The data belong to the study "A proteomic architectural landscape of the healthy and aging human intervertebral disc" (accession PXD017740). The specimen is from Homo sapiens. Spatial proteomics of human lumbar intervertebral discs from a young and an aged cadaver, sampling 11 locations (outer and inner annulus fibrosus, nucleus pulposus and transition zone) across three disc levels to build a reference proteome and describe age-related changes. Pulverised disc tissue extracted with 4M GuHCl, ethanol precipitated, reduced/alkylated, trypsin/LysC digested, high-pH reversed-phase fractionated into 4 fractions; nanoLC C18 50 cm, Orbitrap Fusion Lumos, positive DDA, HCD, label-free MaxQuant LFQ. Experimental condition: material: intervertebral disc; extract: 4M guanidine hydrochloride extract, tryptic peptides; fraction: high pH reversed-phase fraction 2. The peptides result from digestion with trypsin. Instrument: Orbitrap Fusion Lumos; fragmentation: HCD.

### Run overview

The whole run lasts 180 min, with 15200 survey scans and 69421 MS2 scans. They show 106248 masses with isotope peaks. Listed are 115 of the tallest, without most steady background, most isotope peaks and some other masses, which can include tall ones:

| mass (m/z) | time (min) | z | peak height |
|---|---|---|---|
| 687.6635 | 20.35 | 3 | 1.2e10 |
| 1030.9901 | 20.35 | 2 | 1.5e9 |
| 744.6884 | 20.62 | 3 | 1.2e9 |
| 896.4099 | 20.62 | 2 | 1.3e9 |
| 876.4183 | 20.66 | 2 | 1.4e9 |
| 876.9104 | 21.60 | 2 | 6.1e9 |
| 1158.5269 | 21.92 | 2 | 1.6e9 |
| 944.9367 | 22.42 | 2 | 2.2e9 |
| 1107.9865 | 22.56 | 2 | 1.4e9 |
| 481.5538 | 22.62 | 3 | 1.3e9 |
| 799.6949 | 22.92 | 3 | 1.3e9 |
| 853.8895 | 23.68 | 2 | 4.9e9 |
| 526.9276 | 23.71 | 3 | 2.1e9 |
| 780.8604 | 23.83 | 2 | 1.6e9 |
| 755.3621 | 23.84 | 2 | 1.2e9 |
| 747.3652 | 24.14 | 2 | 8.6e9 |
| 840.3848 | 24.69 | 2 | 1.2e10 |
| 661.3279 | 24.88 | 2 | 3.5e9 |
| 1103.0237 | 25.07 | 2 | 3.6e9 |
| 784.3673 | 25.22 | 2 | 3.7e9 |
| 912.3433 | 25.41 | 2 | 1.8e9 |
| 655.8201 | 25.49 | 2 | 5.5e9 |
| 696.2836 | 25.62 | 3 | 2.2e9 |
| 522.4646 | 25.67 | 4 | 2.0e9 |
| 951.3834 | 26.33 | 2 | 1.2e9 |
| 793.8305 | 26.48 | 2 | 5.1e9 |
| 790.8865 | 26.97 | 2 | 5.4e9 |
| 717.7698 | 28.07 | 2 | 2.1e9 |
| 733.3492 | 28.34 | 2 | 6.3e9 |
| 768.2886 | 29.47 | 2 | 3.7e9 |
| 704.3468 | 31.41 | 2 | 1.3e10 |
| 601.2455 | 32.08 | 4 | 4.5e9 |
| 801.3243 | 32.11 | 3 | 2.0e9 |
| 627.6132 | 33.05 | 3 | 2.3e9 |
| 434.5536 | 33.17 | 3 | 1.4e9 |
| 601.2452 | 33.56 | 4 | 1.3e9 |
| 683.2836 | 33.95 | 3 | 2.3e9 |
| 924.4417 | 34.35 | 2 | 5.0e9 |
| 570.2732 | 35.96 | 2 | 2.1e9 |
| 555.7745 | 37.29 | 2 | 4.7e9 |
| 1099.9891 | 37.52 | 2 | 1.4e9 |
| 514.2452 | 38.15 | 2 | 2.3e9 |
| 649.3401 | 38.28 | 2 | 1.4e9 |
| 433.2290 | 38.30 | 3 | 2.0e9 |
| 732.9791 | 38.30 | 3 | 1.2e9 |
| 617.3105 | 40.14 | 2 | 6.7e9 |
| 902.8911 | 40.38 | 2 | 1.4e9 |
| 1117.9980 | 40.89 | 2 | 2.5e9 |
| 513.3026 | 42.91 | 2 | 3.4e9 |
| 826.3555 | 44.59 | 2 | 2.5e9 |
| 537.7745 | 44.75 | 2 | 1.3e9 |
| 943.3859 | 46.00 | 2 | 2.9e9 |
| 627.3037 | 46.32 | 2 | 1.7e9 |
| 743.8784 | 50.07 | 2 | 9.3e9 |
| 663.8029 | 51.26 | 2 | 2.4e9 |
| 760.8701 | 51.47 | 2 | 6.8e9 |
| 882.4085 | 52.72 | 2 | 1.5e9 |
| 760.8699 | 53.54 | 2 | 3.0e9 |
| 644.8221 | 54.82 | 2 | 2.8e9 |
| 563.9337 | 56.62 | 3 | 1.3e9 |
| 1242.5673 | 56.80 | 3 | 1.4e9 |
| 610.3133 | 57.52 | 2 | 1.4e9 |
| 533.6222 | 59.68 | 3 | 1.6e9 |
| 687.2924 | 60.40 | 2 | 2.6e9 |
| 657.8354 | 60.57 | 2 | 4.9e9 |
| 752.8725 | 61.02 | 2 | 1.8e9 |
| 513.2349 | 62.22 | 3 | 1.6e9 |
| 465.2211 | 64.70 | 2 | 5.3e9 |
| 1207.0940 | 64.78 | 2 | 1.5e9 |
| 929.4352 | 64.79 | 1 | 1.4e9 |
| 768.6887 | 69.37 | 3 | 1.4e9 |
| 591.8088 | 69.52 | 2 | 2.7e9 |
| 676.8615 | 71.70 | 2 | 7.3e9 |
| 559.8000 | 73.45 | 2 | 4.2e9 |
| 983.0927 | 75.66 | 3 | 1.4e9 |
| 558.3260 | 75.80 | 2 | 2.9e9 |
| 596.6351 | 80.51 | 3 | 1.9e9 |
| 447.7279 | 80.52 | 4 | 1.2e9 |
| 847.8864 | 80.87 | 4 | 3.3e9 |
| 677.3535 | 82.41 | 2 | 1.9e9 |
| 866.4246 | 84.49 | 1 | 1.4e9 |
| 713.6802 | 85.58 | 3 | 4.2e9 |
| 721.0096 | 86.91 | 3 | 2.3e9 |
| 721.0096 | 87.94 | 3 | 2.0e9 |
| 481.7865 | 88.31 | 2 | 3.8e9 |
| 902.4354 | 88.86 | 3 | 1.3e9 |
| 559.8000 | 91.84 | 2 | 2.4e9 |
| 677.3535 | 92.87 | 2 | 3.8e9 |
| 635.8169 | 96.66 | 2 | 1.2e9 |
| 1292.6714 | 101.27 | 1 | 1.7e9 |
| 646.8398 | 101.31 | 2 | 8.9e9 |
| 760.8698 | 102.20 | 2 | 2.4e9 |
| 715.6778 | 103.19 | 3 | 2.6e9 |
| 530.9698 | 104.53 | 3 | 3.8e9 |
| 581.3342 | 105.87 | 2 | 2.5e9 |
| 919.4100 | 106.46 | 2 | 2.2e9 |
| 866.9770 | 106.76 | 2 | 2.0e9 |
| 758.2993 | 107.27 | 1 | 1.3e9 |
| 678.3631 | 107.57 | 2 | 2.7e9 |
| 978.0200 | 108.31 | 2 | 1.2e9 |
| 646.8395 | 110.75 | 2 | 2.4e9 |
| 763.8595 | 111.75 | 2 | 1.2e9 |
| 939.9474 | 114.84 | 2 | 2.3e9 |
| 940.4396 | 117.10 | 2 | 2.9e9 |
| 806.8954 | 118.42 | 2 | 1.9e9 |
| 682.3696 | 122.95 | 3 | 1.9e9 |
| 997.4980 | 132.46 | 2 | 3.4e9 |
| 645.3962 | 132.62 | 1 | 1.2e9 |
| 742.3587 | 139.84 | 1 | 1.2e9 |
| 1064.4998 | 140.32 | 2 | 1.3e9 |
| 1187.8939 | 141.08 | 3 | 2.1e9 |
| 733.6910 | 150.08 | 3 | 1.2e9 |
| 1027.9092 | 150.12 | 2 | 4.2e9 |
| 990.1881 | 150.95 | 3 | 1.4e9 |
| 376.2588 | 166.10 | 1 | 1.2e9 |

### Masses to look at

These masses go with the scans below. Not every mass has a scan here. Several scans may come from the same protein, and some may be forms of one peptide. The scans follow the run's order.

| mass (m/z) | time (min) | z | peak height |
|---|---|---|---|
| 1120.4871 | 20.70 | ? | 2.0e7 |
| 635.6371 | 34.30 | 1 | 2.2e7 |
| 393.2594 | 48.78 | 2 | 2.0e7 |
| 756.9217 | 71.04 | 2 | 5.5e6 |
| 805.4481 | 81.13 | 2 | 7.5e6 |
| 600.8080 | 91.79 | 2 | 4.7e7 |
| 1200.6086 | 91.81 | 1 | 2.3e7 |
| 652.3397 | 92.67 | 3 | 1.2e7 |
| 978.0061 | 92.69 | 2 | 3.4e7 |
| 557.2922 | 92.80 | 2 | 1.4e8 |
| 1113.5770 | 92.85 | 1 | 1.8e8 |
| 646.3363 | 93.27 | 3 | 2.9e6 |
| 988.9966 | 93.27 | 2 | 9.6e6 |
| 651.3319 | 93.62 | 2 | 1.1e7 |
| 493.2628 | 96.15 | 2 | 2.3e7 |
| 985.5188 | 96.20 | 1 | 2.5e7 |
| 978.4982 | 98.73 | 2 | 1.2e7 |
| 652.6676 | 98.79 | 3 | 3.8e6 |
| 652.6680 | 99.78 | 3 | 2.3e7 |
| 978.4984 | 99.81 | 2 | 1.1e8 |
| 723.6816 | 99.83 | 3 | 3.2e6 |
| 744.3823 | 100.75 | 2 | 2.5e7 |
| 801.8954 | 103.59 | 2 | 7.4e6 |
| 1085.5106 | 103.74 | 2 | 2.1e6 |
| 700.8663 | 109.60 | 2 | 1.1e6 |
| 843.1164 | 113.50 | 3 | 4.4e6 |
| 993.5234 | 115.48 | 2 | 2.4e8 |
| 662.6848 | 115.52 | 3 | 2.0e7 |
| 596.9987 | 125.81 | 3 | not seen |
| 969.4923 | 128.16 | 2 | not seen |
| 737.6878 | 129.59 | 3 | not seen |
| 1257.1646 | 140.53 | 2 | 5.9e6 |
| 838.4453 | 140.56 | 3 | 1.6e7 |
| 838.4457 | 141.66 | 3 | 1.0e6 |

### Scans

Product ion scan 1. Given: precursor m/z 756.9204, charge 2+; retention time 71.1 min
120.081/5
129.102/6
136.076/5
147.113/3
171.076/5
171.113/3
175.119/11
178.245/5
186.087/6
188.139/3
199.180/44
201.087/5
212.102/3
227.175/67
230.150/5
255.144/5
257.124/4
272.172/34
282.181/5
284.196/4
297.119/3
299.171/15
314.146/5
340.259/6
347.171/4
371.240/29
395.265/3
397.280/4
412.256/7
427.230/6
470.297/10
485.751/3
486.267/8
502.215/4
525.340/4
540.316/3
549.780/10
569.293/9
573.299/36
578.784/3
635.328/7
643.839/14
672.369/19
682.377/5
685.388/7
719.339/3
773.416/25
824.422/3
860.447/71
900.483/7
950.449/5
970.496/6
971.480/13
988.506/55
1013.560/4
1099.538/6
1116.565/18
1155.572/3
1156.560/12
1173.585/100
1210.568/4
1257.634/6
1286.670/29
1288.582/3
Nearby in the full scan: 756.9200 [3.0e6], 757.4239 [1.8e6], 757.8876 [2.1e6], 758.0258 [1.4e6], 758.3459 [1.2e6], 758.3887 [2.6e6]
Peak labels: 175.119 [y1] | 272.172 [y2] | 371.240 [y3] | 486.267 [y4] | 573.299 [y5] | 672.369 [y6] | 773.416 [y7] | 860.447 [y8] | 988.506 [y9] | 1116.565 [y10] | 1173.585 [y11] | 1286.670 [y12] | 643.839 [y12 2+] | 227.175 [b2] | 340.259 [b3] | 397.280 [b4] | 525.340 [b5] | 255.144 [y2-NH3] | 970.496 [y9-H2O] | 971.480 [y9-NH3] | 485.751 [y9-H2O 2+] | 1099.538 [y10-NH3] | 549.780 [y10-H2O 2+] | 1155.572 [y11-H2O] | 1156.560 [y11-NH3] | 578.784 [y11-NH3 2+] | 635.328 [y12-NH3 2+] | 199.180 [a2] | 171.113 [int. IG] | 186.087 [int. GQ] | 257.124 [int. QQ] | 284.196 [int. LIG] | 299.171 [int. IGQ] | 314.146 [int. GQQ] | 412.256 [int. LIGQ] | 427.230 [int. IGQQ]
Top candidate: LLIGQQSTVSDVPR [very strong, 99%]
Protein: Fibronectin (FN1, P02751)

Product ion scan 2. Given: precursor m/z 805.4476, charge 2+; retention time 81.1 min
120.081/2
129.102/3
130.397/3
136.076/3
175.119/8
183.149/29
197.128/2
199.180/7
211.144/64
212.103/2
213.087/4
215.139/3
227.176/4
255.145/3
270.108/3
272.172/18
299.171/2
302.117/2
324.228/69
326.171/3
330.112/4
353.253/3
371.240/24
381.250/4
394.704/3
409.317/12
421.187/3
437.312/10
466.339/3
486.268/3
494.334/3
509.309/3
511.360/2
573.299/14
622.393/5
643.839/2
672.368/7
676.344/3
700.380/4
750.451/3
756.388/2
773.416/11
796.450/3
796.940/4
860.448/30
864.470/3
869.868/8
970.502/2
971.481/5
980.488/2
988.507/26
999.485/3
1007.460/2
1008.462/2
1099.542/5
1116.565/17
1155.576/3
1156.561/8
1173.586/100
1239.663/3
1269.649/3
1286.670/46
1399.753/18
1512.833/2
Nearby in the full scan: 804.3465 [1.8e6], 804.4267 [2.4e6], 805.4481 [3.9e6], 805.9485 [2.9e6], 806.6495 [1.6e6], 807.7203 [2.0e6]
Relative to scan 1, this peptide measures about 97.05 Da heavier. Shared peaks include that scan's y6, y7, y8, y9, y10, y11, y12 and y12 2+. Moved by the same mass: scan 1's b2 to 324.228 (b3 here), b3 to 437.312 (b4 here), b4 to 494.334 (b5 here), b5 to 622.393 (b6 here).
Peak labels: 175.119 [y1] | 272.172 [y2] | 371.240 [y3] | 486.268 [y4] | 573.299 [y5] | 672.368 [y6] | 773.416 [y7] | 860.448 [y8] | 988.507 [y9] | 1116.565 [y10] | 1173.586 [y11] | 1286.670 [y12] | 643.839 [y12 2+] | 1399.753 [y13] | 700.380 [y13 2+] | 1512.833 [y14] | 211.144 [b2] | 324.228 [b3] | 437.312 [b4] | 494.334 [b5] | 622.393 [b6] | 750.451 [b7] | 1239.663 [b12] | 255.145 [y2-NH3] | 756.388 [y7-NH3] | 970.502 [y9-H2O] | 971.481 [y9-NH3] | 1099.542 [y10-NH3] | 1155.576 [y11-H2O] | 1156.561 [y11-NH3] | 1269.649 [y12-NH3] | 183.149 [a2] | 409.317 [a4] | 466.339 [a5] | 796.450 [precursor-H2O 2+] | 796.940 [precursor-NH3 2+] | 197.128 [int. VP] | 199.180 [int. LL-CO] | 227.176 [int. LL] | 299.171 [int. IGQ]
Top candidate: PLLIGQQSTVSDVPR [very strong, 99%]
Protein: Fibronectin (FN1, P02751)

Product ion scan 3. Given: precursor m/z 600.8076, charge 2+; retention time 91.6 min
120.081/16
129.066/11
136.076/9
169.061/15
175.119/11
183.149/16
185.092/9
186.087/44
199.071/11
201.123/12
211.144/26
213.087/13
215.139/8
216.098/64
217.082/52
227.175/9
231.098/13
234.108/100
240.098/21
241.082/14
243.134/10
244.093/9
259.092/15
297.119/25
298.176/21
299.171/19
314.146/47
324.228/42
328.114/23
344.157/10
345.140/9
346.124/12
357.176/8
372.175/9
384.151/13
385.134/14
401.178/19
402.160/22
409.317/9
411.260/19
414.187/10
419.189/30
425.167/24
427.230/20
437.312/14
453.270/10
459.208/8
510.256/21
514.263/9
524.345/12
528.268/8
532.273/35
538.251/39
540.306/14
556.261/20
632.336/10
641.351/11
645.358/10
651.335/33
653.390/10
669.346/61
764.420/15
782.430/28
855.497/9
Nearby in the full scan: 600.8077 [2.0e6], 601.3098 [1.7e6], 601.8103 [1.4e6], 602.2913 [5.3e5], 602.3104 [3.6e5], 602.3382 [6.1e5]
Peak labels: 234.108 [y2] | 419.189 [y4] | 532.273 [y5] | 645.358 [y6] | 855.497 [y8] | 259.092 [b2] | 346.124 [b3] | 556.261 [b5] | 669.346 [b6] | 782.430 [b7] | 216.098 [y2-H2O] | 217.082 [y2-NH3] | 344.157 [y3-H2O] | 345.140 [y3-NH3] | 401.178 [y4-H2O] | 402.160 [y4-NH3] | 514.263 [y5-H2O] | 241.082 [b2-H2O] | 328.114 [b3-H2O] | 425.167 [b4-H2O] | 538.251 [b5-H2O] | 651.335 [b6-H2O] | 764.420 [b7-H2O] | 231.098 [a2] | 528.268 [a5] | 641.351 [a6] | 183.149 [int. PL-CO] | 185.092 [int. SP] | 186.087 [int. GQ] | 211.144 [int. PL] | 227.175 [int. LL] | 298.176 [int. SPL] | 299.171 [int. IGQ] | 314.146 [int. GQQ] | 324.228 [int. PLL] | 411.260 [int. SPLL] | 427.230 [int. IGQQ] | 437.312 [int. PLLI]
Top candidate: EESPLLIGQQS [very strong, 99%]
Protein: Fibronectin (FN1, P02751)

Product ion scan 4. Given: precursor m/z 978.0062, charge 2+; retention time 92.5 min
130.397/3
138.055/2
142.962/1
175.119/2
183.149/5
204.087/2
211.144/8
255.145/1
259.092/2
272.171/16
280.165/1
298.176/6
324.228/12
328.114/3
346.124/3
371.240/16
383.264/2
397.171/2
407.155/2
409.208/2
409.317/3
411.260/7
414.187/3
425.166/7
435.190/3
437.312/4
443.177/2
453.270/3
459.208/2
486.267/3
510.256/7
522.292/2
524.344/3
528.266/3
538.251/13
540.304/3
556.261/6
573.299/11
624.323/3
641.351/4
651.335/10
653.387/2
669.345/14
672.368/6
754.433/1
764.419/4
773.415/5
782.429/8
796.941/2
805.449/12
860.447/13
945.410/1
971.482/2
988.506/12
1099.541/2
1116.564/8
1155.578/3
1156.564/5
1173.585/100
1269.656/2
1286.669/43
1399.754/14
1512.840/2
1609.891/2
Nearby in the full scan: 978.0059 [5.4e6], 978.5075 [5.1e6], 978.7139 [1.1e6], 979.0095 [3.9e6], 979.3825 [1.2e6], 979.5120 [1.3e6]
Compared with scan 2, the neutral mass is about 345.12 Da heavier. Shared peaks include scan 2's y7, y8, y9, y10, y11, y12, y13 and y14. Shifted by that mass: that scan's b2 to 556.261 (b5 here), b3 to 669.345 (b6 here), b4 to 782.429 (b7 here).
Peak labels: 175.119 [y1] | 272.171 [y2] | 371.240 [y3] | 486.267 [y4] | 573.299 [y5] | 672.368 [y6] | 773.415 [y7] | 860.447 [y8] | 988.506 [y9] | 1116.564 [y10] | 1173.585 [y11] | 1286.669 [y12] | 1399.754 [y13] | 1512.840 [y14] | 1609.891 [y15] | 805.449 [y15 2+] | 259.092 [b2] | 346.124 [b3] | 443.177 [b4] | 556.261 [b5] | 669.345 [b6] | 782.429 [b7] | 255.145 [y2-NH3] | 971.482 [y9-NH3] | 1099.541 [y10-NH3] | 1155.578 [y11-H2O] | 1156.564 [y11-NH3] | 796.941 [y15-NH3 2+] | 328.114 [b3-H2O] | 425.166 [b4-H2O] | 538.251 [b5-H2O] | 651.335 [b6-H2O] | 764.419 [b7-H2O] | 528.266 [a5] | 641.351 [a6] | 754.433 [a7] | 183.149 [int. PL-CO] | 211.144 [int. PL] | 280.165 [int. SPL-H2O] | 298.176 [int. SPL] | 324.228 [int. PLL] | 411.260 [int. SPLL] | 437.312 [int. PLLI]
Top candidate: EESPLLIGQQSTVSDVPR [very strong, 99%]
Protein: Fibronectin (FN1, P02751)

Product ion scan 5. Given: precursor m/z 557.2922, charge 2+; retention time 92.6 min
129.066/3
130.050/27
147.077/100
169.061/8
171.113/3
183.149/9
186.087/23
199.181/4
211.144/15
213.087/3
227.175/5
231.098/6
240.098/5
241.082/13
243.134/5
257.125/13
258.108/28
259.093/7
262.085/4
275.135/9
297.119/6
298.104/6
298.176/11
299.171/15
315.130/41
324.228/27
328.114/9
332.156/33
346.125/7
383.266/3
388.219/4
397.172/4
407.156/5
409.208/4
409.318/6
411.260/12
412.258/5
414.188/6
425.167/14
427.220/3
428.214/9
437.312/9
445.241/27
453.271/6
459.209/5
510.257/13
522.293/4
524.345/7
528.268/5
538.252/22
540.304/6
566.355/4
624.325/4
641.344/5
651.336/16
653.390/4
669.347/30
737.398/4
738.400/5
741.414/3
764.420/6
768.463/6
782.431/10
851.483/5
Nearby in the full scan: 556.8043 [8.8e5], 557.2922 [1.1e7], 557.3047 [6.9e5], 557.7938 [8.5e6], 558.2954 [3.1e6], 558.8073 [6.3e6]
Against scan 3, this peptide measures about 87.03 Da lighter. Shared peaks include scan 3's b2, b3, b6 and b7. Moved by the same mass: scan 3's y2 to 147.077 (y1 here), y4 to 332.156 (y3 here), y5 to 445.241 (y4 here), y8 to 768.463 (y7 here).
Peak labels: 147.077 [y1] | 275.135 [y2] | 332.156 [y3] | 445.241 [y4] | 768.463 [y7] | 259.093 [b2] | 346.125 [b3] | 669.347 [b6] | 782.431 [b7] | 129.066 [y1-H2O] | 130.050 [y1-NH3] | 257.125 [y2-H2O] | 258.108 [y2-NH3] | 315.130 [y3-NH3] | 428.214 [y4-NH3] | 241.082 [b2-H2O] | 328.114 [b3-H2O] | 425.167 [b4-H2O] | 538.252 [b5-H2O] | 651.336 [b6-H2O] | 764.420 [b7-H2O] | 231.098 [a2] | 171.113 [int. IG] | 183.149 [int. PL-CO] | 186.087 [int. GQ] | 199.181 [int. LL-CO] | 211.144 [int. PL] | 227.175 [int. LL] | 298.176 [int. SPL] | 299.171 [int. IGQ] | 324.228 [int. PLL] | 411.260 [int. SPLL] | 412.258 [int. LIGQ] | 427.220 [int. ESPL] | 437.312 [int. PLLI]
Top candidate: EESPLLIGQQ [very strong, 99%]
Protein: Fibronectin (FN1, P02751)

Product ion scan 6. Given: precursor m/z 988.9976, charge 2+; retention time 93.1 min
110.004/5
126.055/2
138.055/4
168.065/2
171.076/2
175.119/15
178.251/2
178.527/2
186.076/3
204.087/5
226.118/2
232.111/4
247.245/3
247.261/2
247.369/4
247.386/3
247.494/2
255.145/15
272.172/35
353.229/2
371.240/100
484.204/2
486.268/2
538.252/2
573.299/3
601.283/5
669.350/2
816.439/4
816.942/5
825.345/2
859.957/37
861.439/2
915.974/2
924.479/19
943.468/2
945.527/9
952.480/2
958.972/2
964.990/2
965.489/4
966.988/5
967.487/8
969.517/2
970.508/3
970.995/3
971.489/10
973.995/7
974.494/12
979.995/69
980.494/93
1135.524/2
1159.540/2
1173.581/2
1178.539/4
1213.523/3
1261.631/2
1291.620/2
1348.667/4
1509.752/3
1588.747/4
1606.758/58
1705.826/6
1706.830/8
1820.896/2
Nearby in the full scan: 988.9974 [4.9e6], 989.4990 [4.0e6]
Peak labels: -
Top candidate: not identified

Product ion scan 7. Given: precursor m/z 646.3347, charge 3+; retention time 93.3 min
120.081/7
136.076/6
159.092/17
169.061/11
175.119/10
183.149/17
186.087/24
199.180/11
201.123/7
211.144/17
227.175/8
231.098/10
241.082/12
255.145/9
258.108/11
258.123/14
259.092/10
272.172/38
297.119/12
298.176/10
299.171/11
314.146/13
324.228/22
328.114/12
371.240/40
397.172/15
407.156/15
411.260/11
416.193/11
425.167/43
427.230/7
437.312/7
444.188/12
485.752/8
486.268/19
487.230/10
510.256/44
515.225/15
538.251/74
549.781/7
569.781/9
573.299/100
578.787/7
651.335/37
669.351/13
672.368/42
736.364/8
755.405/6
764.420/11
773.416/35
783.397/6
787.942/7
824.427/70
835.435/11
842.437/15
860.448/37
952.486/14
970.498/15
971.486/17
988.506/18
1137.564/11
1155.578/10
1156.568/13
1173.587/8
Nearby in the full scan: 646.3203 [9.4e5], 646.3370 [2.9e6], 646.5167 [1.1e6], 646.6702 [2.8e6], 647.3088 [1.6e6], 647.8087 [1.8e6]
Peak labels: -
Top candidate: unassigned

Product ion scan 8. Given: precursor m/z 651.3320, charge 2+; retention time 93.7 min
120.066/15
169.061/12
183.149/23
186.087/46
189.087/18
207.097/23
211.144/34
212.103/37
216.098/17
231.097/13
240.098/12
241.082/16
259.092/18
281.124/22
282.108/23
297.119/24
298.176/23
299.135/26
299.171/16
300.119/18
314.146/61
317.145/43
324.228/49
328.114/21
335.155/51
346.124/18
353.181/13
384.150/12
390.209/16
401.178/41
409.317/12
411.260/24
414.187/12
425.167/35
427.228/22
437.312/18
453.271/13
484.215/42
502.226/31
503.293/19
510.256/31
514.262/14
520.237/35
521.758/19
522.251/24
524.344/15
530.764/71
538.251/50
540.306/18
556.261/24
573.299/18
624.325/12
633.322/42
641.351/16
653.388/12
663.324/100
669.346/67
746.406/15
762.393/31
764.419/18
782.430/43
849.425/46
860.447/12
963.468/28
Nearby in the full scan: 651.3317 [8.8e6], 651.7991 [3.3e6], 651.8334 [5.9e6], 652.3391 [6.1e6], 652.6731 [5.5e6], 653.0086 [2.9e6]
Against scan 3, the neutral mass is about 101.05 Da heavier. Shared peaks include that scan's b2, b3, b5, b6 and b7. Shifted by that mass: that scan's y2 to 335.155 (y3 here), y4 to 520.237 (y5 here), y5 to 633.322 (y6 here), y6 to 746.406 (y7 here).
Peak labels: 120.066 [y1] | 207.097 [y2] | 335.155 [y3] | 520.237 [y5] | 633.322 [y6] | 746.406 [y7] | 259.092 [b2] | 346.124 [b3] | 556.261 [b5] | 669.346 [b6] | 782.430 [b7] | 189.087 [y2-H2O] | 317.145 [y3-H2O] | 502.226 [y5-H2O] | 241.082 [b2-H2O] | 328.114 [b3-H2O] | 425.167 [b4-H2O] | 538.251 [b5-H2O] | 764.419 [b7-H2O] | 231.097 [a2] | 641.351 [a6] | 298.176 [int. SPL] | 299.171 [int. IGQ] | 314.146 [int. GQQ] | 324.228 [int. PLL] | 401.178 [int. GQQS] | 411.260 [int. SPLL] | 427.228 [int. IGQQ] | 437.312 [int. PLLI]
Top candidate: EESPLLIGQQST [very strong, 99%]
Protein: Fibronectin (FN1, P02751)

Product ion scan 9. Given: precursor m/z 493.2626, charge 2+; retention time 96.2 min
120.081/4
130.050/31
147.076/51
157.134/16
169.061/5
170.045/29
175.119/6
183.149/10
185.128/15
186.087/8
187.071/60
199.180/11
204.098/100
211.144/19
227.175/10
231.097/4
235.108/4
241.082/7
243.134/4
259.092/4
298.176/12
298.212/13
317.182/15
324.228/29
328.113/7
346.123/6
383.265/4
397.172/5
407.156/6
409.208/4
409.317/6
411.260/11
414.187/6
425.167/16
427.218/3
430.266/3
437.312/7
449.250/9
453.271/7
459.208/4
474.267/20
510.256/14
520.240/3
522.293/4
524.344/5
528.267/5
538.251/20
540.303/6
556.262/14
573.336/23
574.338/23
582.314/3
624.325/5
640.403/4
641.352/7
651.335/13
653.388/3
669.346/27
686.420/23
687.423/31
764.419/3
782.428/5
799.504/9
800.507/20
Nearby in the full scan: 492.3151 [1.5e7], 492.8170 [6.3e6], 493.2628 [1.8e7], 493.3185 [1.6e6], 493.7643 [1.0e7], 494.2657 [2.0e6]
Relative to scan 5, this peptide measures about 128.06 Da lighter. The peaks in common include scan 5's b2, b3, b6, b7 and y1. Shifted by that mass: scan 5's y3 to 204.098 (y2 here), y4 to 317.182 (y3 here), y7 to 640.403 (y6 here).
Peak labels: 147.076 [y1] | 204.098 [y2] | 317.182 [y3] | 430.266 [y4] | 640.403 [y6] | 259.092 [b2] | 346.123 [b3] | 556.262 [b5] | 669.346 [b6] | 782.428 [b7] | 130.050 [y1-NH3] | 186.087 [y2-H2O] | 187.071 [y2-NH3] | 241.082 [b2-H2O] | 328.113 [b3-H2O] | 425.167 [b4-H2O] | 538.251 [b5-H2O] | 651.335 [b6-H2O] | 764.419 [b7-H2O] | 231.097 [a2] | 528.267 [a5] | 641.352 [a6] | 183.149 [int. PL-CO] | 199.180 [int. LL-CO] | 211.144 [int. PL] | 227.175 [int. LL] | 298.176 [int. SPL] | 324.228 [int. PLL] | 411.260 [int. SPLL] | 427.218 [int. ESPL] | 437.312 [int. PLLI]
Top candidate: EESPLLIGQ [very strong, 99%]
Protein: Fibronectin (FN1, P02751)

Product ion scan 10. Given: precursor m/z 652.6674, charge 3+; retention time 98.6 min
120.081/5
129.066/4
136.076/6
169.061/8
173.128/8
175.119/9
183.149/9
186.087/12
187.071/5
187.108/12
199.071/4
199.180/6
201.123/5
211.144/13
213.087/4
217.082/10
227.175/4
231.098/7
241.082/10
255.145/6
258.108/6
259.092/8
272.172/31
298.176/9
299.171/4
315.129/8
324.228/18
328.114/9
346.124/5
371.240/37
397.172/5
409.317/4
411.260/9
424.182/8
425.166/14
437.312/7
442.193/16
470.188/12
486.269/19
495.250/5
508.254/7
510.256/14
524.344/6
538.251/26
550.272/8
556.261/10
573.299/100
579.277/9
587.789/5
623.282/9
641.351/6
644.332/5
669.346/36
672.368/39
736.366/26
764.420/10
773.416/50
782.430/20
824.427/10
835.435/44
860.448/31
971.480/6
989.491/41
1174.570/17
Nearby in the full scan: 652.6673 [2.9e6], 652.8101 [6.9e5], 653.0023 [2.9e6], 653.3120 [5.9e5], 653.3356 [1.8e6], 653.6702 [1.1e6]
Against scan 4, the neutral mass is about 0.98 Da heavier. Shared peaks include scan 4's y1, y2, y3, y4, y5, y6, y7 and y8. Moved by the same mass: scan 4's y9 to 989.491, y11 to 1174.570.
Peak labels: 175.119 [y1] | 272.172 [y2] | 371.240 [y3] | 486.269 [y4] | 573.299 [y5] | 672.368 [y6] | 773.416 [y7] | 860.448 [y8] | 989.491 [y9] | 495.250 [y9 2+] | 1174.570 [y11] | 587.789 [y11 2+] | 644.332 [y12 2+] | 259.092 [b2] | 346.124 [b3] | 556.261 [b5] | 669.346 [b6] | 782.430 [b7] | 255.145 [y2-NH3] | 971.480 [y9-H2O] | 550.272 [y10-H2O 2+] | 579.277 [y11-NH3 2+] | 241.082 [b2-H2O] | 328.114 [b3-H2O] | 425.166 [b4-H2O] | 538.251 [b5-H2O] | 764.420 [b7-H2O] | 231.098 [a2] | 641.351 [a6] | 173.128 [int. TV-CO] | 183.149 [int. PL-CO] | 186.087 [int. GQ] | 187.108 [int. VS] | 199.071 [int. ES-H2O] | 199.180 [int. LL-CO] | 201.123 [int. TV] | 211.144 [int. PL] | 217.082 [int. ES] | 227.175 [int. LL] | 258.108 [int. QQ[+0.9840]] | 298.176 [int. SPL] | 299.171 [int. IGQ] | 315.129 [int. GQQ[+0.9840]] | 324.228 [int. PLL] | 411.260 [int. SPLL] | 437.312 [int. PLLI]
Top candidate: EESPLLIGQQ[+0.9840]STVSDVPR [very strong, 98%]
Protein: Fibronectin (FN1, P02751)

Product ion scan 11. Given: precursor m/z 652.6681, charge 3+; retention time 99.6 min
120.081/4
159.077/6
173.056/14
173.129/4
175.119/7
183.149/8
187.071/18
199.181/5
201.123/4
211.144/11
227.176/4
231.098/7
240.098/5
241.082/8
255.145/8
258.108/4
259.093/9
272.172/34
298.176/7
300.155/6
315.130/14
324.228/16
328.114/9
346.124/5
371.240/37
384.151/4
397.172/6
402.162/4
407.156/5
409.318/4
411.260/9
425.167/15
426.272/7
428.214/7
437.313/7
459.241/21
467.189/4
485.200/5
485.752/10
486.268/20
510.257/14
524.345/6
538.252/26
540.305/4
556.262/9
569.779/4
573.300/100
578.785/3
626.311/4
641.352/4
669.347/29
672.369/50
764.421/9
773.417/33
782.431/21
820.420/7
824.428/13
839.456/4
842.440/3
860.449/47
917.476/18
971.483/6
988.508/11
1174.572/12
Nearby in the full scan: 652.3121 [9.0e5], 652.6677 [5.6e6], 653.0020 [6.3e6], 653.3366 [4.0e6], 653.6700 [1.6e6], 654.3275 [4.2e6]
Same precursor as scan 10. A modification may sit on another residue here, which would move the fragments between the two sites. The peaks in common include scan 10's y2, y3, y4, y5, y6, y7, y8 and y11.
Peak labels: 175.119 [y1] | 272.172 [y2] | 371.240 [y3] | 486.268 [y4] | 573.300 [y5] | 672.369 [y6] | 773.417 [y7] | 860.449 [y8] | 988.508 [y9] | 1174.572 [y11] | 259.093 [b2] | 346.124 [b3] | 556.262 [b5] | 669.347 [b6] | 782.431 [b7] | 839.456 [b8] | 255.145 [y2-NH3] | 842.440 [y8-H2O] | 971.483 [y9-NH3] | 485.752 [y9-H2O 2+] | 578.785 [y11-H2O 2+] | 241.082 [b2-H2O] | 328.114 [b3-H2O] | 425.167 [b4-H2O] | 538.252 [b5-H2O] | 764.421 [b7-H2O] | 231.098 [a2] | 641.352 [a6] | 159.077 [int. GQ[+0.9840]-CO] | 173.129 [int. TV-CO] | 183.149 [int. PL-CO] | 187.071 [int. GQ[+0.9840]] | 199.181 [int. LL-CO] | 201.123 [int. TV] | 211.144 [int. PL] | 227.176 [int. LL] | 258.108 [int. Q[+0.9840]Q] | 298.176 [int. SPL] | 300.155 [int. IGQ[+0.9840]] | 315.130 [int. GQ[+0.9840]Q] | 324.228 [int. PLL] | 402.162 [int. GQ[+0.9840]QS] | 411.260 [int. SPLL] | 428.214 [int. IGQ[+0.9840]Q] | 437.313 [int. PLLI]
Top candidate: EESPLLIGQ[+0.9840]QSTVSDVPR [strong, 95%]
Protein: Fibronectin (FN1, P02751)

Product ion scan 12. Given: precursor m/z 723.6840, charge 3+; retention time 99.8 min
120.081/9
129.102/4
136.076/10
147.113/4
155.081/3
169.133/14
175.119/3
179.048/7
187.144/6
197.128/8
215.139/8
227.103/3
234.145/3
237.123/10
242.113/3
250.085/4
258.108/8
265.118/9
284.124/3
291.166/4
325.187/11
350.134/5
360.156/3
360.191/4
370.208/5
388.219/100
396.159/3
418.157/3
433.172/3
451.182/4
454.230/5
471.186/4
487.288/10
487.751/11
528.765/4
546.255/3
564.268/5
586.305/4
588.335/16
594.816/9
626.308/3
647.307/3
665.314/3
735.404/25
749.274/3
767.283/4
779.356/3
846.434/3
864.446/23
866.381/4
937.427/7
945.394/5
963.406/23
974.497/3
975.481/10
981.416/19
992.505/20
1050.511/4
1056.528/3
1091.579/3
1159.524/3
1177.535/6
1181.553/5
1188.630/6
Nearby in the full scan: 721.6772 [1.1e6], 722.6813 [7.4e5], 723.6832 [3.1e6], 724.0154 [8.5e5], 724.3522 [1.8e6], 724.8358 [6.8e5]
Peak labels: 147.113 [y1] | 234.145 [y2] | 291.166 [y3] | 388.219 [y4] | 487.288 [y5] | 588.335 [y6] | 735.404 [y7] | 864.446 [y8] | 992.505 [y9] | 1091.579 [y10] | 1188.630 [y11] | 594.816 [y11 2+] | 215.139 [b2] | 564.268 [b5] | 665.314 [b6] | 779.356 [b8] | 981.416 [b10] | 1177.535 [b12] | 129.102 [y1-H2O] | 370.208 [y4-H2O] | 846.434 [y8-H2O] | 974.497 [y9-H2O] | 975.481 [y9-NH3] | 487.751 [y9-H2O 2+] | 586.305 [y11-NH3 2+] | 197.128 [b2-H2O] | 360.191 [b3-H2O] | 546.255 [b5-H2O] | 647.307 [b6-H2O] | 963.406 [b10-H2O] | 1159.524 [b12-H2O] | 187.144 [a2] | 155.081 [int. PG] | 237.123 [int. TY-CO] | 242.113 [int. PGS] | 258.108 [int. QE] | 265.118 [int. TY] | 325.187 [int. PVQ] | 350.134 [int. YGE] | 451.182 [int. TYGE] | 454.230 [int. PVQE] | 120.081 [Imm-F] | 136.076 [Imm-Y]
Top candidate: ITYGETGGN[+0.9840]SPVQEFTVPGSK [strong, 95%]
Protein: Fibronectin (FN1, P02751)

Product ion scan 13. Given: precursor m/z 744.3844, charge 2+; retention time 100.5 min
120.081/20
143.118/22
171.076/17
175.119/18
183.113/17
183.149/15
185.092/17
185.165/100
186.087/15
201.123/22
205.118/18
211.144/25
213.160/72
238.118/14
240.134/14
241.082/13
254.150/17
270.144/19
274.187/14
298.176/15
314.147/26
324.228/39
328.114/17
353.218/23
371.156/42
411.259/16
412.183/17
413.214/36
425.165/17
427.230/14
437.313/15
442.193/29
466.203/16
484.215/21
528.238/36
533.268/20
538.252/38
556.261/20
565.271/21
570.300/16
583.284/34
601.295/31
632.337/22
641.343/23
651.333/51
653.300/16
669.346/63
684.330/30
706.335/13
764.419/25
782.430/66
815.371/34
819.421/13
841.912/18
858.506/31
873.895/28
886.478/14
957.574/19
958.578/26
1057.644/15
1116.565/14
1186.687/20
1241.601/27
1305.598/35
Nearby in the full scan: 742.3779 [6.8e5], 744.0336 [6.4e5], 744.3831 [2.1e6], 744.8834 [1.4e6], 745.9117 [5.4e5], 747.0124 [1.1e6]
Compared with scan 8, this peptide measures about 186.10 Da heavier. Recurring here: that scan's b5, b6 and b7. Shifted by that mass: scan 8's y5 to 706.335 (y7 here), y6 to 819.421 (y8 here).
Peak labels: 205.118 [y2] | 706.335 [y7] | 819.421 [y8] | 556.261 [b5] | 669.346 [b6] | 782.430 [b7] | 241.082 [b2-H2O] | 328.114 [b3-H2O] | 425.165 [b4-H2O] | 538.252 [b5-H2O] | 651.333 [b6-H2O] | 764.419 [b7-H2O] | 298.176 [int. SPL] | 314.147 [int. GQQ] | 324.228 [int. PLL] | 411.259 [int. SPLL] | 427.230 [int. IGQQ] | 437.313 [int. PLLI]
Top candidate: EESPLLIGQQSTVS [moderate, 80%]
Protein: Fibronectin (FN1, P02751), if the peptide is right

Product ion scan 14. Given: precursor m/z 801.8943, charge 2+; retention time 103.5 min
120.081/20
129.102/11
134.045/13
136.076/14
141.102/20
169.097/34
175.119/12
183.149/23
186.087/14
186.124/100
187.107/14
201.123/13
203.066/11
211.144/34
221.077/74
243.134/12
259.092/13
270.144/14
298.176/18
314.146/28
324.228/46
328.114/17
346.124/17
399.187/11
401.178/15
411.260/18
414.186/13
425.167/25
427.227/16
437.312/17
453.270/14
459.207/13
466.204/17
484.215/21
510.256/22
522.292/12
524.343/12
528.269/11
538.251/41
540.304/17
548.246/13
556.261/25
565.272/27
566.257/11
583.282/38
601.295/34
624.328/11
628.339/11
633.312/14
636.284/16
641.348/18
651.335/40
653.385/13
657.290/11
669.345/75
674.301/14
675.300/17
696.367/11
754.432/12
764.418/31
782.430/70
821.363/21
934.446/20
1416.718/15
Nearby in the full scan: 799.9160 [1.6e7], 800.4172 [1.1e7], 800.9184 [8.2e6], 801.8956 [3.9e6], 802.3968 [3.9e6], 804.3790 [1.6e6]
Compared with scan 8, the neutral mass is about 301.12 Da heavier. Recurring here: that scan's b2, b3, b5, b6 and b7. Moved by the same mass: that scan's y3 to 636.284 (y6 here), y5 to 821.363 (y8 here), y6 to 934.446 (y9 here).
Peak labels: 134.045 [y1] | 221.077 [y2] | 636.284 [y6] | 821.363 [y8] | 934.446 [y9] | 259.092 [b2] | 346.124 [b3] | 556.261 [b5] | 669.345 [b6] | 782.430 [b7] | 203.066 [y2-H2O] | 328.114 [b3-H2O] | 425.167 [b4-H2O] | 538.251 [b5-H2O] | 651.335 [b6-H2O] | 764.418 [b7-H2O] | 528.269 [a5] | 641.348 [a6] | 754.432 [a7] | 298.176 [int. SPL] | 314.146 [int. GQQ] | 324.228 [int. PLL] | 401.178 [int. GQQS] | 411.260 [int. SPLL] | 427.227 [int. IGQQ] | 437.312 [int. PLLI]
Top candidate: EESPLLIGQQSTVSD [very strong, 99%]
Protein: Fibronectin (FN1, P02751)

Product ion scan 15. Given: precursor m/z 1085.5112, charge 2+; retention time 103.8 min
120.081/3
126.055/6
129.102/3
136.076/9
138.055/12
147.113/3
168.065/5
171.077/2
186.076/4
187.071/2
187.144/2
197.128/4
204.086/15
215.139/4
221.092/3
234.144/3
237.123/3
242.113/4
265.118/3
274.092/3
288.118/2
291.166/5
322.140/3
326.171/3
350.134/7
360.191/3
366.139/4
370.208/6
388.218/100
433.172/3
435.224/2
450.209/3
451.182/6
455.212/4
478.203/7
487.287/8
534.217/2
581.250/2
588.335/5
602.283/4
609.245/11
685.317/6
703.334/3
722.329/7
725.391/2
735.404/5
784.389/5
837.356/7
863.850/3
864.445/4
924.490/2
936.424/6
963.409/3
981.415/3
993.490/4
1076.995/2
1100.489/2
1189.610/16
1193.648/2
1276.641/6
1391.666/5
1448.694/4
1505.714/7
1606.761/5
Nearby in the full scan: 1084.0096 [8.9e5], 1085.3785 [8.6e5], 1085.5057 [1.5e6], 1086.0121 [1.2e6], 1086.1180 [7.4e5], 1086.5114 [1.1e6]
Relative to scan 12, this peptide measures about 0.98 Da heavier. Recurring here: scan 12's y1, y2, y3, y4, y5, y6, y7 and y8. Moved by the same mass: scan 12's y9 to 993.490, y11 to 1189.610.
Peak labels: 147.113 [y1] | 234.144 [y2] | 291.166 [y3] | 388.218 [y4] | 487.287 [y5] | 588.335 [y6] | 735.404 [y7] | 864.445 [y8] | 993.490 [y9] | 1189.610 [y11] | 1276.641 [y12] | 1391.666 [y13] | 1448.694 [y14] | 1505.714 [y15] | 1606.761 [y16] | 215.139 [b2] | 435.224 [b4] | 722.329 [b7] | 981.415 [b10] | 129.102 [y1-H2O] | 370.208 [y4-H2O] | 197.128 [b2-H2O] | 360.191 [b3-H2O] | 963.409 [b10-H2O] | 187.144 [a2] | 1076.995 [precursor-NH3 2+] | 187.071 [int. GE] | 221.092 [int. YG] | 237.123 [int. TY-CO] | 242.113 [int. PGS] | 265.118 [int. TY] | 288.118 [int. GET] | 322.140 [int. TYG] | 326.171 [int. PVQ[+0.9840]] | 350.134 [int. YGE] | 451.182 [int. TYGE] | 455.212 [int. PVQ[+0.9840]E] | 602.283 [int. PVQ[+0.9840]EF] | 703.334 [int. PVQ[+0.9840]EFT] | 120.081 [Imm-F] | 136.076 [Imm-Y]
Top candidate: ITYGETGGN[+0.9840]SPVQ[+0.9840]EFTVPGSK [very strong, 99%]
Protein: Fibronectin (FN1, P02751)

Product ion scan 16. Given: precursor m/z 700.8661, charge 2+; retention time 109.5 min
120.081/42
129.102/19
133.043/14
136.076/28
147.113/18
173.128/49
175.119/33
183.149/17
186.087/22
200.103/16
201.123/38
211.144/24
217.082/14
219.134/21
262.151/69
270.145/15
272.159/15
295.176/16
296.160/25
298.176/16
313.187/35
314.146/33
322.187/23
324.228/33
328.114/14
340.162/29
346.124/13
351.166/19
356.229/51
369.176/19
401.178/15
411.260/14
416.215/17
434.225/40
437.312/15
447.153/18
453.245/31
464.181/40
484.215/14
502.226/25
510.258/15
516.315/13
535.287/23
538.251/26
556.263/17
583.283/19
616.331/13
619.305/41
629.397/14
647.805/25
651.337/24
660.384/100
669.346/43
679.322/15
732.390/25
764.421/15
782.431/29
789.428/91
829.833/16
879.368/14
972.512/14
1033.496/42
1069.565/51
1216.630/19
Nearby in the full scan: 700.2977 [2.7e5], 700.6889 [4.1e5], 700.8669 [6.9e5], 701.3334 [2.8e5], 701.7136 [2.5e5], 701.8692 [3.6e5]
Against scan 8, this peptide measures about 99.07 Da heavier. Recurring here: scan 8's b3, b5, b6 and b7. Moved by the same mass: that scan's y1 to 219.134 (y2 here), y3 to 434.225 (y4 here), y5 to 619.305 (y6 here), y6 to 732.390 (y7 here).
Peak labels: 219.134 [y2] | 434.225 [y4] | 619.305 [y6] | 732.390 [y7] | 346.124 [b3] | 556.263 [b5] | 669.346 [b6] | 782.431 [b7] | 201.123 [y2-H2O] | 416.215 [y4-H2O] | 328.114 [b3-H2O] | 538.251 [b5-H2O] | 651.337 [b6-H2O] | 764.421 [b7-H2O] | 298.176 [int. SPL] | 314.146 [int. GQQ] | 324.228 [int. PLL] | 401.178 [int. GQQS] | 411.260 [int. SPLL] | 437.312 [int. PLLI]
Top candidate: EESPLLIGQQSTV [very strong, 99%]
Protein: Fibronectin (FN1, P02751)

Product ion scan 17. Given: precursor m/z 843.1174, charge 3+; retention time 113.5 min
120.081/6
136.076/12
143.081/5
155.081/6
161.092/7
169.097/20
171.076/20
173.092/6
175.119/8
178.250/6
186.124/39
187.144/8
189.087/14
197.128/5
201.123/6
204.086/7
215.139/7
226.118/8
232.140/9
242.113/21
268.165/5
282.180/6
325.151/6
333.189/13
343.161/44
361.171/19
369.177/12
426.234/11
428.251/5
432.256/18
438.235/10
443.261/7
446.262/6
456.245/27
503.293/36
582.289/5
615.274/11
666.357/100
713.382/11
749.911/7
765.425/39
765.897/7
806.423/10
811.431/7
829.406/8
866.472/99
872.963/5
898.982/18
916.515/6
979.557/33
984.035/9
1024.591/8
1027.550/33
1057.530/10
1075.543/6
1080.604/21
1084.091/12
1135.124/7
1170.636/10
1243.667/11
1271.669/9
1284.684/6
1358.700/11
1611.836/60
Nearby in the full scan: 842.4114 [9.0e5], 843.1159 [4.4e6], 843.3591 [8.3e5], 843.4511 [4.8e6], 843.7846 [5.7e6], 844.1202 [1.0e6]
Peak labels: 175.119 [y1] | 232.140 [y2] | 333.189 [y3] | 432.256 [y4] | 503.293 [y5] | 666.357 [y6] | 765.425 [y7] | 866.472 [y8] | 979.557 [y9] | 1080.604 [y10] | 1243.667 [y11] | 1358.700 [y12] | 1611.836 [y15] | 806.423 [y15 2+] | 898.982 [y16 2+] | 984.035 [y18 2+] | 1027.550 [y19 2+] | 1084.091 [y20 2+] | 189.087 [b2] | 361.171 [b4] | 916.515 [b9] | 1284.684 [b13] | 171.076 [b2-H2O] | 242.113 [b3-H2O] | 343.161 [b4-H2O] | 456.245 [b5-H2O] | 713.382 [b8-H2O] | 765.897 [b15-H2O 2+] | 872.963 [b17-H2O 2+] | 161.092 [a2] | 155.081 [int. PG] | 173.092 [int. TA] | 187.144 [int. TI-CO] | 197.128 [int. TI-H2O] | 201.123 [int. IS] | 215.139 [int. TI] | 369.177 [int. PGVD] | 443.261 [int. SGLK[+57.0215]] | 136.076 [Imm-Y]
Top candidate: STATISGLK[+57.0215]PGVDYTITVYAVTGR [strong, 90%]
Protein: Fibronectin (FN1, P02751)

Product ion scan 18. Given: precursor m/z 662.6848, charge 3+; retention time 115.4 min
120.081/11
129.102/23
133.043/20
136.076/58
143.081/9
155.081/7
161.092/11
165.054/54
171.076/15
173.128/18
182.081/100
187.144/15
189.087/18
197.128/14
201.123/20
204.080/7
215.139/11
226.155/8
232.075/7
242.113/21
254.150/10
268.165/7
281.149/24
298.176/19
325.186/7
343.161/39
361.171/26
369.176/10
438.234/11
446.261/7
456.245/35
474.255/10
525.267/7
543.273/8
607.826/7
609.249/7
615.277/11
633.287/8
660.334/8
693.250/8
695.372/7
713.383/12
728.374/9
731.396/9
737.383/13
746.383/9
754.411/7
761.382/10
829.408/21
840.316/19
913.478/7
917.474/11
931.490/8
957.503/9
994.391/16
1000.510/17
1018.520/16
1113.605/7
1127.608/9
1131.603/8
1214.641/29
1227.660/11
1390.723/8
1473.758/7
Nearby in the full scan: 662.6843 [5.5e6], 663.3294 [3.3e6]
Against scan 17, this peptide measures about 541.30 Da lighter. Recurring here: that scan's b2 and b4. Moved by the same mass, divided by the ion's charge: that scan's y18 2+ to 713.383 (y13 2+ here).
Peak labels: 182.081 [y1] | 281.149 [y2] | 713.383 [y13 2+] | 189.087 [b2] | 361.171 [b4] | 474.255 [b5] | 731.396 [b8] | 1227.660 [b13] | 1390.723 [b14] | 746.383 [b15 2+] | 171.076 [b2-H2O] | 242.113 [b3-H2O] | 343.161 [b4-H2O] | 456.245 [b5-H2O] | 543.273 [b6-H2O] | 1473.758 [b15-H2O] | 737.383 [b15-H2O 2+] | 161.092 [a2] | 446.261 [a5] | 155.081 [int. PG] | 173.128 [int. IS-CO] | 187.144 [int. TI-CO] | 197.128 [int. TI-H2O] | 201.123 [int. IS] | 215.139 [int. TI] | 226.155 [int. KP] | 254.150 [int. PGV] | 369.176 [int. PGVD] | 633.287 [int. PGVDYT] | 136.076 [Imm-Y]
Top candidate: STATISGLKPGVDYTITVY [very strong, 99%]
Protein: Fibronectin (FN1, P02751)

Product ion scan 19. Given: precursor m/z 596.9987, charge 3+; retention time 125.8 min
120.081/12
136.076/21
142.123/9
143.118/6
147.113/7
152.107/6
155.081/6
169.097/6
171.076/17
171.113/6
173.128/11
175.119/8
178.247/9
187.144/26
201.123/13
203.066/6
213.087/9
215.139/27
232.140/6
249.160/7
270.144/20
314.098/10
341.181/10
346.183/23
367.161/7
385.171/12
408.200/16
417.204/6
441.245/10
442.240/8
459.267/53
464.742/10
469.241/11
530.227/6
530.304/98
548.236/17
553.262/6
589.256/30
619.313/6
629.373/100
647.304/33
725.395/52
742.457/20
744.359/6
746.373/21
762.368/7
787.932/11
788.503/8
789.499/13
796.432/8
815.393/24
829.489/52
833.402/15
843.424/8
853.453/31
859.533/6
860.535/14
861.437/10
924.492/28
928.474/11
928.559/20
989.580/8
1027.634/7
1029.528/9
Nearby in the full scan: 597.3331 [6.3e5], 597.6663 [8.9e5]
Peak labels: 175.119 [y1] | 232.140 [y2] | 346.183 [y3] | 459.267 [y4] | 530.304 [y5] | 629.373 [y6] | 742.457 [y7] | 829.489 [y8] | 928.559 [y9] | 1027.634 [y10] | 787.932 [y15 2+] | 215.139 [b2] | 762.368 [b7] | 861.437 [b8] | 442.240 [y4-NH3] | 744.359 [b7-H2O] | 843.424 [b8-H2O] | 1029.528 [b10-H2O] | 187.144 [a2] | 143.118 [int. VA-CO] | 155.081 [int. PG] | 171.113 [int. VA] | 173.128 [int. SI-CO] | 201.123 [int. SI] | 385.171 [int. PGTE] | 548.236 [int. PGTEY] | 647.304 [int. PGTEYV] | 136.076 [Imm-Y]
Top candidate: LTPGTEYVVSIVALNGR [very strong, 99%]
Protein: Fibronectin (FN1, P02751)

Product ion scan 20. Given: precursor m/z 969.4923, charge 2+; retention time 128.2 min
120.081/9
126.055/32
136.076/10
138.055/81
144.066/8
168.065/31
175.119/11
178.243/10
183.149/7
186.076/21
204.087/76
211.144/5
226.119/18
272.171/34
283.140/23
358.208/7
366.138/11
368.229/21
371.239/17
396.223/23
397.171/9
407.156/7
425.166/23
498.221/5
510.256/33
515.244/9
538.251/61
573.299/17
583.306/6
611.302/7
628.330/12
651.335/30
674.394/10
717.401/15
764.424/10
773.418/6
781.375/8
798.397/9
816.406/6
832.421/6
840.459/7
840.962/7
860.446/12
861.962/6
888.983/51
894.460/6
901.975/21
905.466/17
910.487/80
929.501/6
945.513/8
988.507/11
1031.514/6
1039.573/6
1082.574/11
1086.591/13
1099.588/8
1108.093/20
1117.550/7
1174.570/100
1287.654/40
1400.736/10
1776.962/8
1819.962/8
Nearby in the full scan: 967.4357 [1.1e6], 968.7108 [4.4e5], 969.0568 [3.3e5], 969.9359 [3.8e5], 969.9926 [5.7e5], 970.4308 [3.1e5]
Peak labels: 175.119 [y1] | 272.171 [y2] | 371.239 [y3] | 573.299 [y5] | 773.418 [y7] | 860.446 [y8] | 988.507 [y9] | 425.166 [b4-H2O] | 538.251 [b5-H2O] | 651.335 [b6-H2O] | 764.424 [b7-H2O]
Top candidate: EESPLLIGQ[-17.0265]QSTVSDVPR [very weak, 35%]
Protein: Fibronectin (FN1, P02751), if the peptide is right

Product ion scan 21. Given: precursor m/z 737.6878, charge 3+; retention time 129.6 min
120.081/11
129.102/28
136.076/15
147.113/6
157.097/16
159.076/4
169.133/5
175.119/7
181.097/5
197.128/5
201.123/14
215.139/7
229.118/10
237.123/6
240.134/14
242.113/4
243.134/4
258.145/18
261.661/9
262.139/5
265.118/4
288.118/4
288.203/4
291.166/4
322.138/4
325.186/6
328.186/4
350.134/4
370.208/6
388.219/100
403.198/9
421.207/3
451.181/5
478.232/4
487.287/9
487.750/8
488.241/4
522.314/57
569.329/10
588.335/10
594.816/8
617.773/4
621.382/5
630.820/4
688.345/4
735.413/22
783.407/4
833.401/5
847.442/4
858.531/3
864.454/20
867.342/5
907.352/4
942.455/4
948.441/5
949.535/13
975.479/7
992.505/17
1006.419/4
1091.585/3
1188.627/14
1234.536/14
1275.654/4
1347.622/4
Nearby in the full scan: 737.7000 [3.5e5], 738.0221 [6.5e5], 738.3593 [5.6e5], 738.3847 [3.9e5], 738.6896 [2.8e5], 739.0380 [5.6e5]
Against scan 15, this peptide measures about 41.03 Da heavier. The peaks in common include scan 15's y1, y3, y4, y5, y6 and y8.
Peak labels: 147.113 [y1] | 291.166 [y3] | 388.219 [y4] | 487.287 [y5] | 588.335 [y6] | 864.454 [y8] | 992.505 [y9] | 1188.627 [y11] | 594.816 [y11 2+] | 1275.654 [y12] | 157.097 [b1] | 258.145 [b2] | 421.207 [b3] | 478.232 [b4] | 1347.622 [b13] | 370.208 [y4-H2O] | 975.479 [y9-NH3] | 487.750 [y9-H2O 2+] | 488.241 [y9-NH3 2+] | 240.134 [b2-H2O] | 403.198 [b3-H2O] | 1006.419 [b10-NH3] | 129.102 [a1] | 159.076 [int. TG] | 169.133 [int. PV-CO] | 197.128 [int. PV] | 201.123 [int. TV] | 237.123 [int. TY-CO] | 242.113 [int. PGS] | 265.118 [int. TY] | 288.118 [int. GET] | 322.138 [int. TYG] | 325.186 [int. PVQ] | 350.134 [int. YGE] | 451.181 [int. TYGE] | 120.081 [Imm-F] | 136.076 [Imm-Y]
Top candidate: [+43.0058]-ITYGETGGNSPVQEFTVPGSK [strong, 85%]
Protein: Fibronectin (FN1, P02751)

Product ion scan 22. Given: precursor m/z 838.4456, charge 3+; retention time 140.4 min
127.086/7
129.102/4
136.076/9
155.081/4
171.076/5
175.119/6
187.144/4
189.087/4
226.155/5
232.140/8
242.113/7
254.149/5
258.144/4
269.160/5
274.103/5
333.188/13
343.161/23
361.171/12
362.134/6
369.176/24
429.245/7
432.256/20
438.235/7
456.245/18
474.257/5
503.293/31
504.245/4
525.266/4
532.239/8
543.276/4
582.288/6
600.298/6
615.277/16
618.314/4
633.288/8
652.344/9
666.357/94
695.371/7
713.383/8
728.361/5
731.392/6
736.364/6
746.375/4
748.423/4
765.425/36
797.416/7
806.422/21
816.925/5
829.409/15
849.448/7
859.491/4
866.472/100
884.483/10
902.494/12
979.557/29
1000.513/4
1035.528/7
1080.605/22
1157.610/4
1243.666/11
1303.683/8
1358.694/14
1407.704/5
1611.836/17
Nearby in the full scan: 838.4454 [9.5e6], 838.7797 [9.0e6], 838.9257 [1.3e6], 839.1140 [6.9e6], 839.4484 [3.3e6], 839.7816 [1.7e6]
Compared with scan 17, the neutral mass is about 14.02 Da lighter. Shared peaks include that scan's y7, y8, y9, y10, y11, y12, y15 and y15 2+. Shifted by that mass: scan 17's b9 to 902.494.
Peak labels: 175.119 [y1] | 232.140 [y2] | 333.188 [y3] | 432.256 [y4] | 503.293 [y5] | 666.357 [y6] | 765.425 [y7] | 866.472 [y8] | 979.557 [y9] | 1080.605 [y10] | 1243.666 [y11] | 1358.694 [y12] | 1611.836 [y15] | 806.422 [y15 2+] | 189.087 [b2] | 361.171 [b4] | 474.257 [b5] | 618.314 [b7] | 731.392 [b8] | 902.494 [b9] | 849.448 [y8-NH3] | 797.416 [y15-H2O 2+] | 171.076 [b2-H2O] | 242.113 [b3-H2O] | 343.161 [b4-H2O] | 456.245 [b5-H2O] | 543.276 [b6-H2O] | 600.298 [b7-H2O] | 713.383 [b8-H2O] | 884.483 [b9-H2O] | 127.086 [int. PG-CO] | 155.081 [int. PG] | 254.149 [int. PGV] | 258.144 [int. ISG] | 269.160 [int. K[+43.0058]P] | 369.176 [int. PGVD] | 429.245 [int. SGLK[+43.0058]] | 532.239 [int. PGVDY] | 633.288 [int. PGVDYT] | 136.076 [Imm-Y]
Top candidate: STATISGLK[+43.0058]PGVDYTITVYAVTGR [strong, 90%]
Protein: Fibronectin (FN1, P02751)

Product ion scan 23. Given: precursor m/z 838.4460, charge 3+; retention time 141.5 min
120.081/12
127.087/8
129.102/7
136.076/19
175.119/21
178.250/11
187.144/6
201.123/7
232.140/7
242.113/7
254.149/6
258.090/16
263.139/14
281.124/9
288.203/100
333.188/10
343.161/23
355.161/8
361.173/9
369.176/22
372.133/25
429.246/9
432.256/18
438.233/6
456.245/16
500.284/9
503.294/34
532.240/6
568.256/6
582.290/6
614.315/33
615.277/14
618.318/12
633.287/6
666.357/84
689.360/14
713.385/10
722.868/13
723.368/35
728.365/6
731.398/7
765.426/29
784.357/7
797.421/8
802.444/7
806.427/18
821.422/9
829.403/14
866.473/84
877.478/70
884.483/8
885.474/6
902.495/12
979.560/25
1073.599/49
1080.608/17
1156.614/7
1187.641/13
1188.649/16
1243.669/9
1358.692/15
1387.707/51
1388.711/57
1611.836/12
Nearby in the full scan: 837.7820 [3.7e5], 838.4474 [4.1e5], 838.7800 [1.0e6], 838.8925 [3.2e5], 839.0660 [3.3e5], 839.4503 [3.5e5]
Peak labels: -
Top candidate: none found

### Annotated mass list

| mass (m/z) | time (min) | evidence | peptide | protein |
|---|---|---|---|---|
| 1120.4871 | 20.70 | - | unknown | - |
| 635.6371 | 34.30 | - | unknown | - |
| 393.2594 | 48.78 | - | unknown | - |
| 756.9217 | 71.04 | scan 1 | LLIGQQSTVSDVPR | FN1 |
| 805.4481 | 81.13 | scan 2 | PLLIGQQSTVSDVPR | FN1 |
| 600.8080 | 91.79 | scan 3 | EESPLLIGQQS | FN1 |
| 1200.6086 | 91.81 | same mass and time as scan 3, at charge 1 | EESPLLIGQQS | FN1 |
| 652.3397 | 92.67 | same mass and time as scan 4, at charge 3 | EESPLLIGQQSTVSDVPR | FN1 |
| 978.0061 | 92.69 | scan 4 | EESPLLIGQQSTVSDVPR | FN1 |
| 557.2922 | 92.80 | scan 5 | EESPLLIGQQ | FN1 |
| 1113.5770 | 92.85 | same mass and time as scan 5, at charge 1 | EESPLLIGQQ | FN1 |
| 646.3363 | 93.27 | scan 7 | unknown | - |
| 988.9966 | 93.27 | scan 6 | unknown | - |
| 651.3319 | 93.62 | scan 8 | EESPLLIGQQST | FN1 |
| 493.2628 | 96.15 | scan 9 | EESPLLIGQ | FN1 |
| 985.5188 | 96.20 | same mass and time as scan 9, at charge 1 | EESPLLIGQ | FN1 |
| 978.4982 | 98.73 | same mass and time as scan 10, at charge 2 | EESPLLIGQQ[+0.9840]STVSDVPR | FN1 |
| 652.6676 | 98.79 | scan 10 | EESPLLIGQQ[+0.9840]STVSDVPR | FN1 |
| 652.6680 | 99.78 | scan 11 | EESPLLIGQ[+0.9840]QSTVSDVPR | FN1 |
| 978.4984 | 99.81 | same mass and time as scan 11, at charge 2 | EESPLLIGQ[+0.9840]QSTVSDVPR | FN1 |
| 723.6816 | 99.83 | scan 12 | ITYGETGGN[+0.9840]SPVQEFTVPGSK | FN1 |
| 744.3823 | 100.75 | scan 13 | EESPLLIGQQSTVS (uncertain) | FN1, if the peptide is right |
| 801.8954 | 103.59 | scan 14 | EESPLLIGQQSTVSD | FN1 |
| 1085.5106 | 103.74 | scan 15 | ITYGETGGN[+0.9840]SPVQ[+0.9840]EFTVPGSK | FN1 |
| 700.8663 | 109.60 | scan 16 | EESPLLIGQQSTV | FN1 |
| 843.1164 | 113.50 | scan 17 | STATISGLK[+57.0215]PGVDYTITVYAVTGR | FN1 |
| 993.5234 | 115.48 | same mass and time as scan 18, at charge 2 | STATISGLKPGVDYTITVY | FN1 |
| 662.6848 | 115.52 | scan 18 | STATISGLKPGVDYTITVY | FN1 |
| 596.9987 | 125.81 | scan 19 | LTPGTEYVVSIVALNGR | FN1 |
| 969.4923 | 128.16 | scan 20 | EESPLLIGQ[-17.0265]QSTVSDVPR (only a guess) | FN1, if the peptide is right |
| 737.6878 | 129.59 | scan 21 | [+43.0058]-ITYGETGGNSPVQEFTVPGSK | FN1 |
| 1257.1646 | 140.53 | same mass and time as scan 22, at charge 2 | STATISGLK[+43.0058]PGVDYTITVYAVTGR | FN1 |
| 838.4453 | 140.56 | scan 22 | STATISGLK[+43.0058]PGVDYTITVYAVTGR | FN1 |
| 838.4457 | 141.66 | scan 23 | unknown | - |

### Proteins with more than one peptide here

- Scans 1, 2, 3, 4, 5, 8, 9, 10, 11, 12, 14, 15, 16, 17, 18, 19, 21 and 22: 13 peptides of Fibronectin (FN1, P02751). These scans cover residues 1509-1543 and 1571-1615 of its 2477 residues. Scans 13 and 20 may belong here too.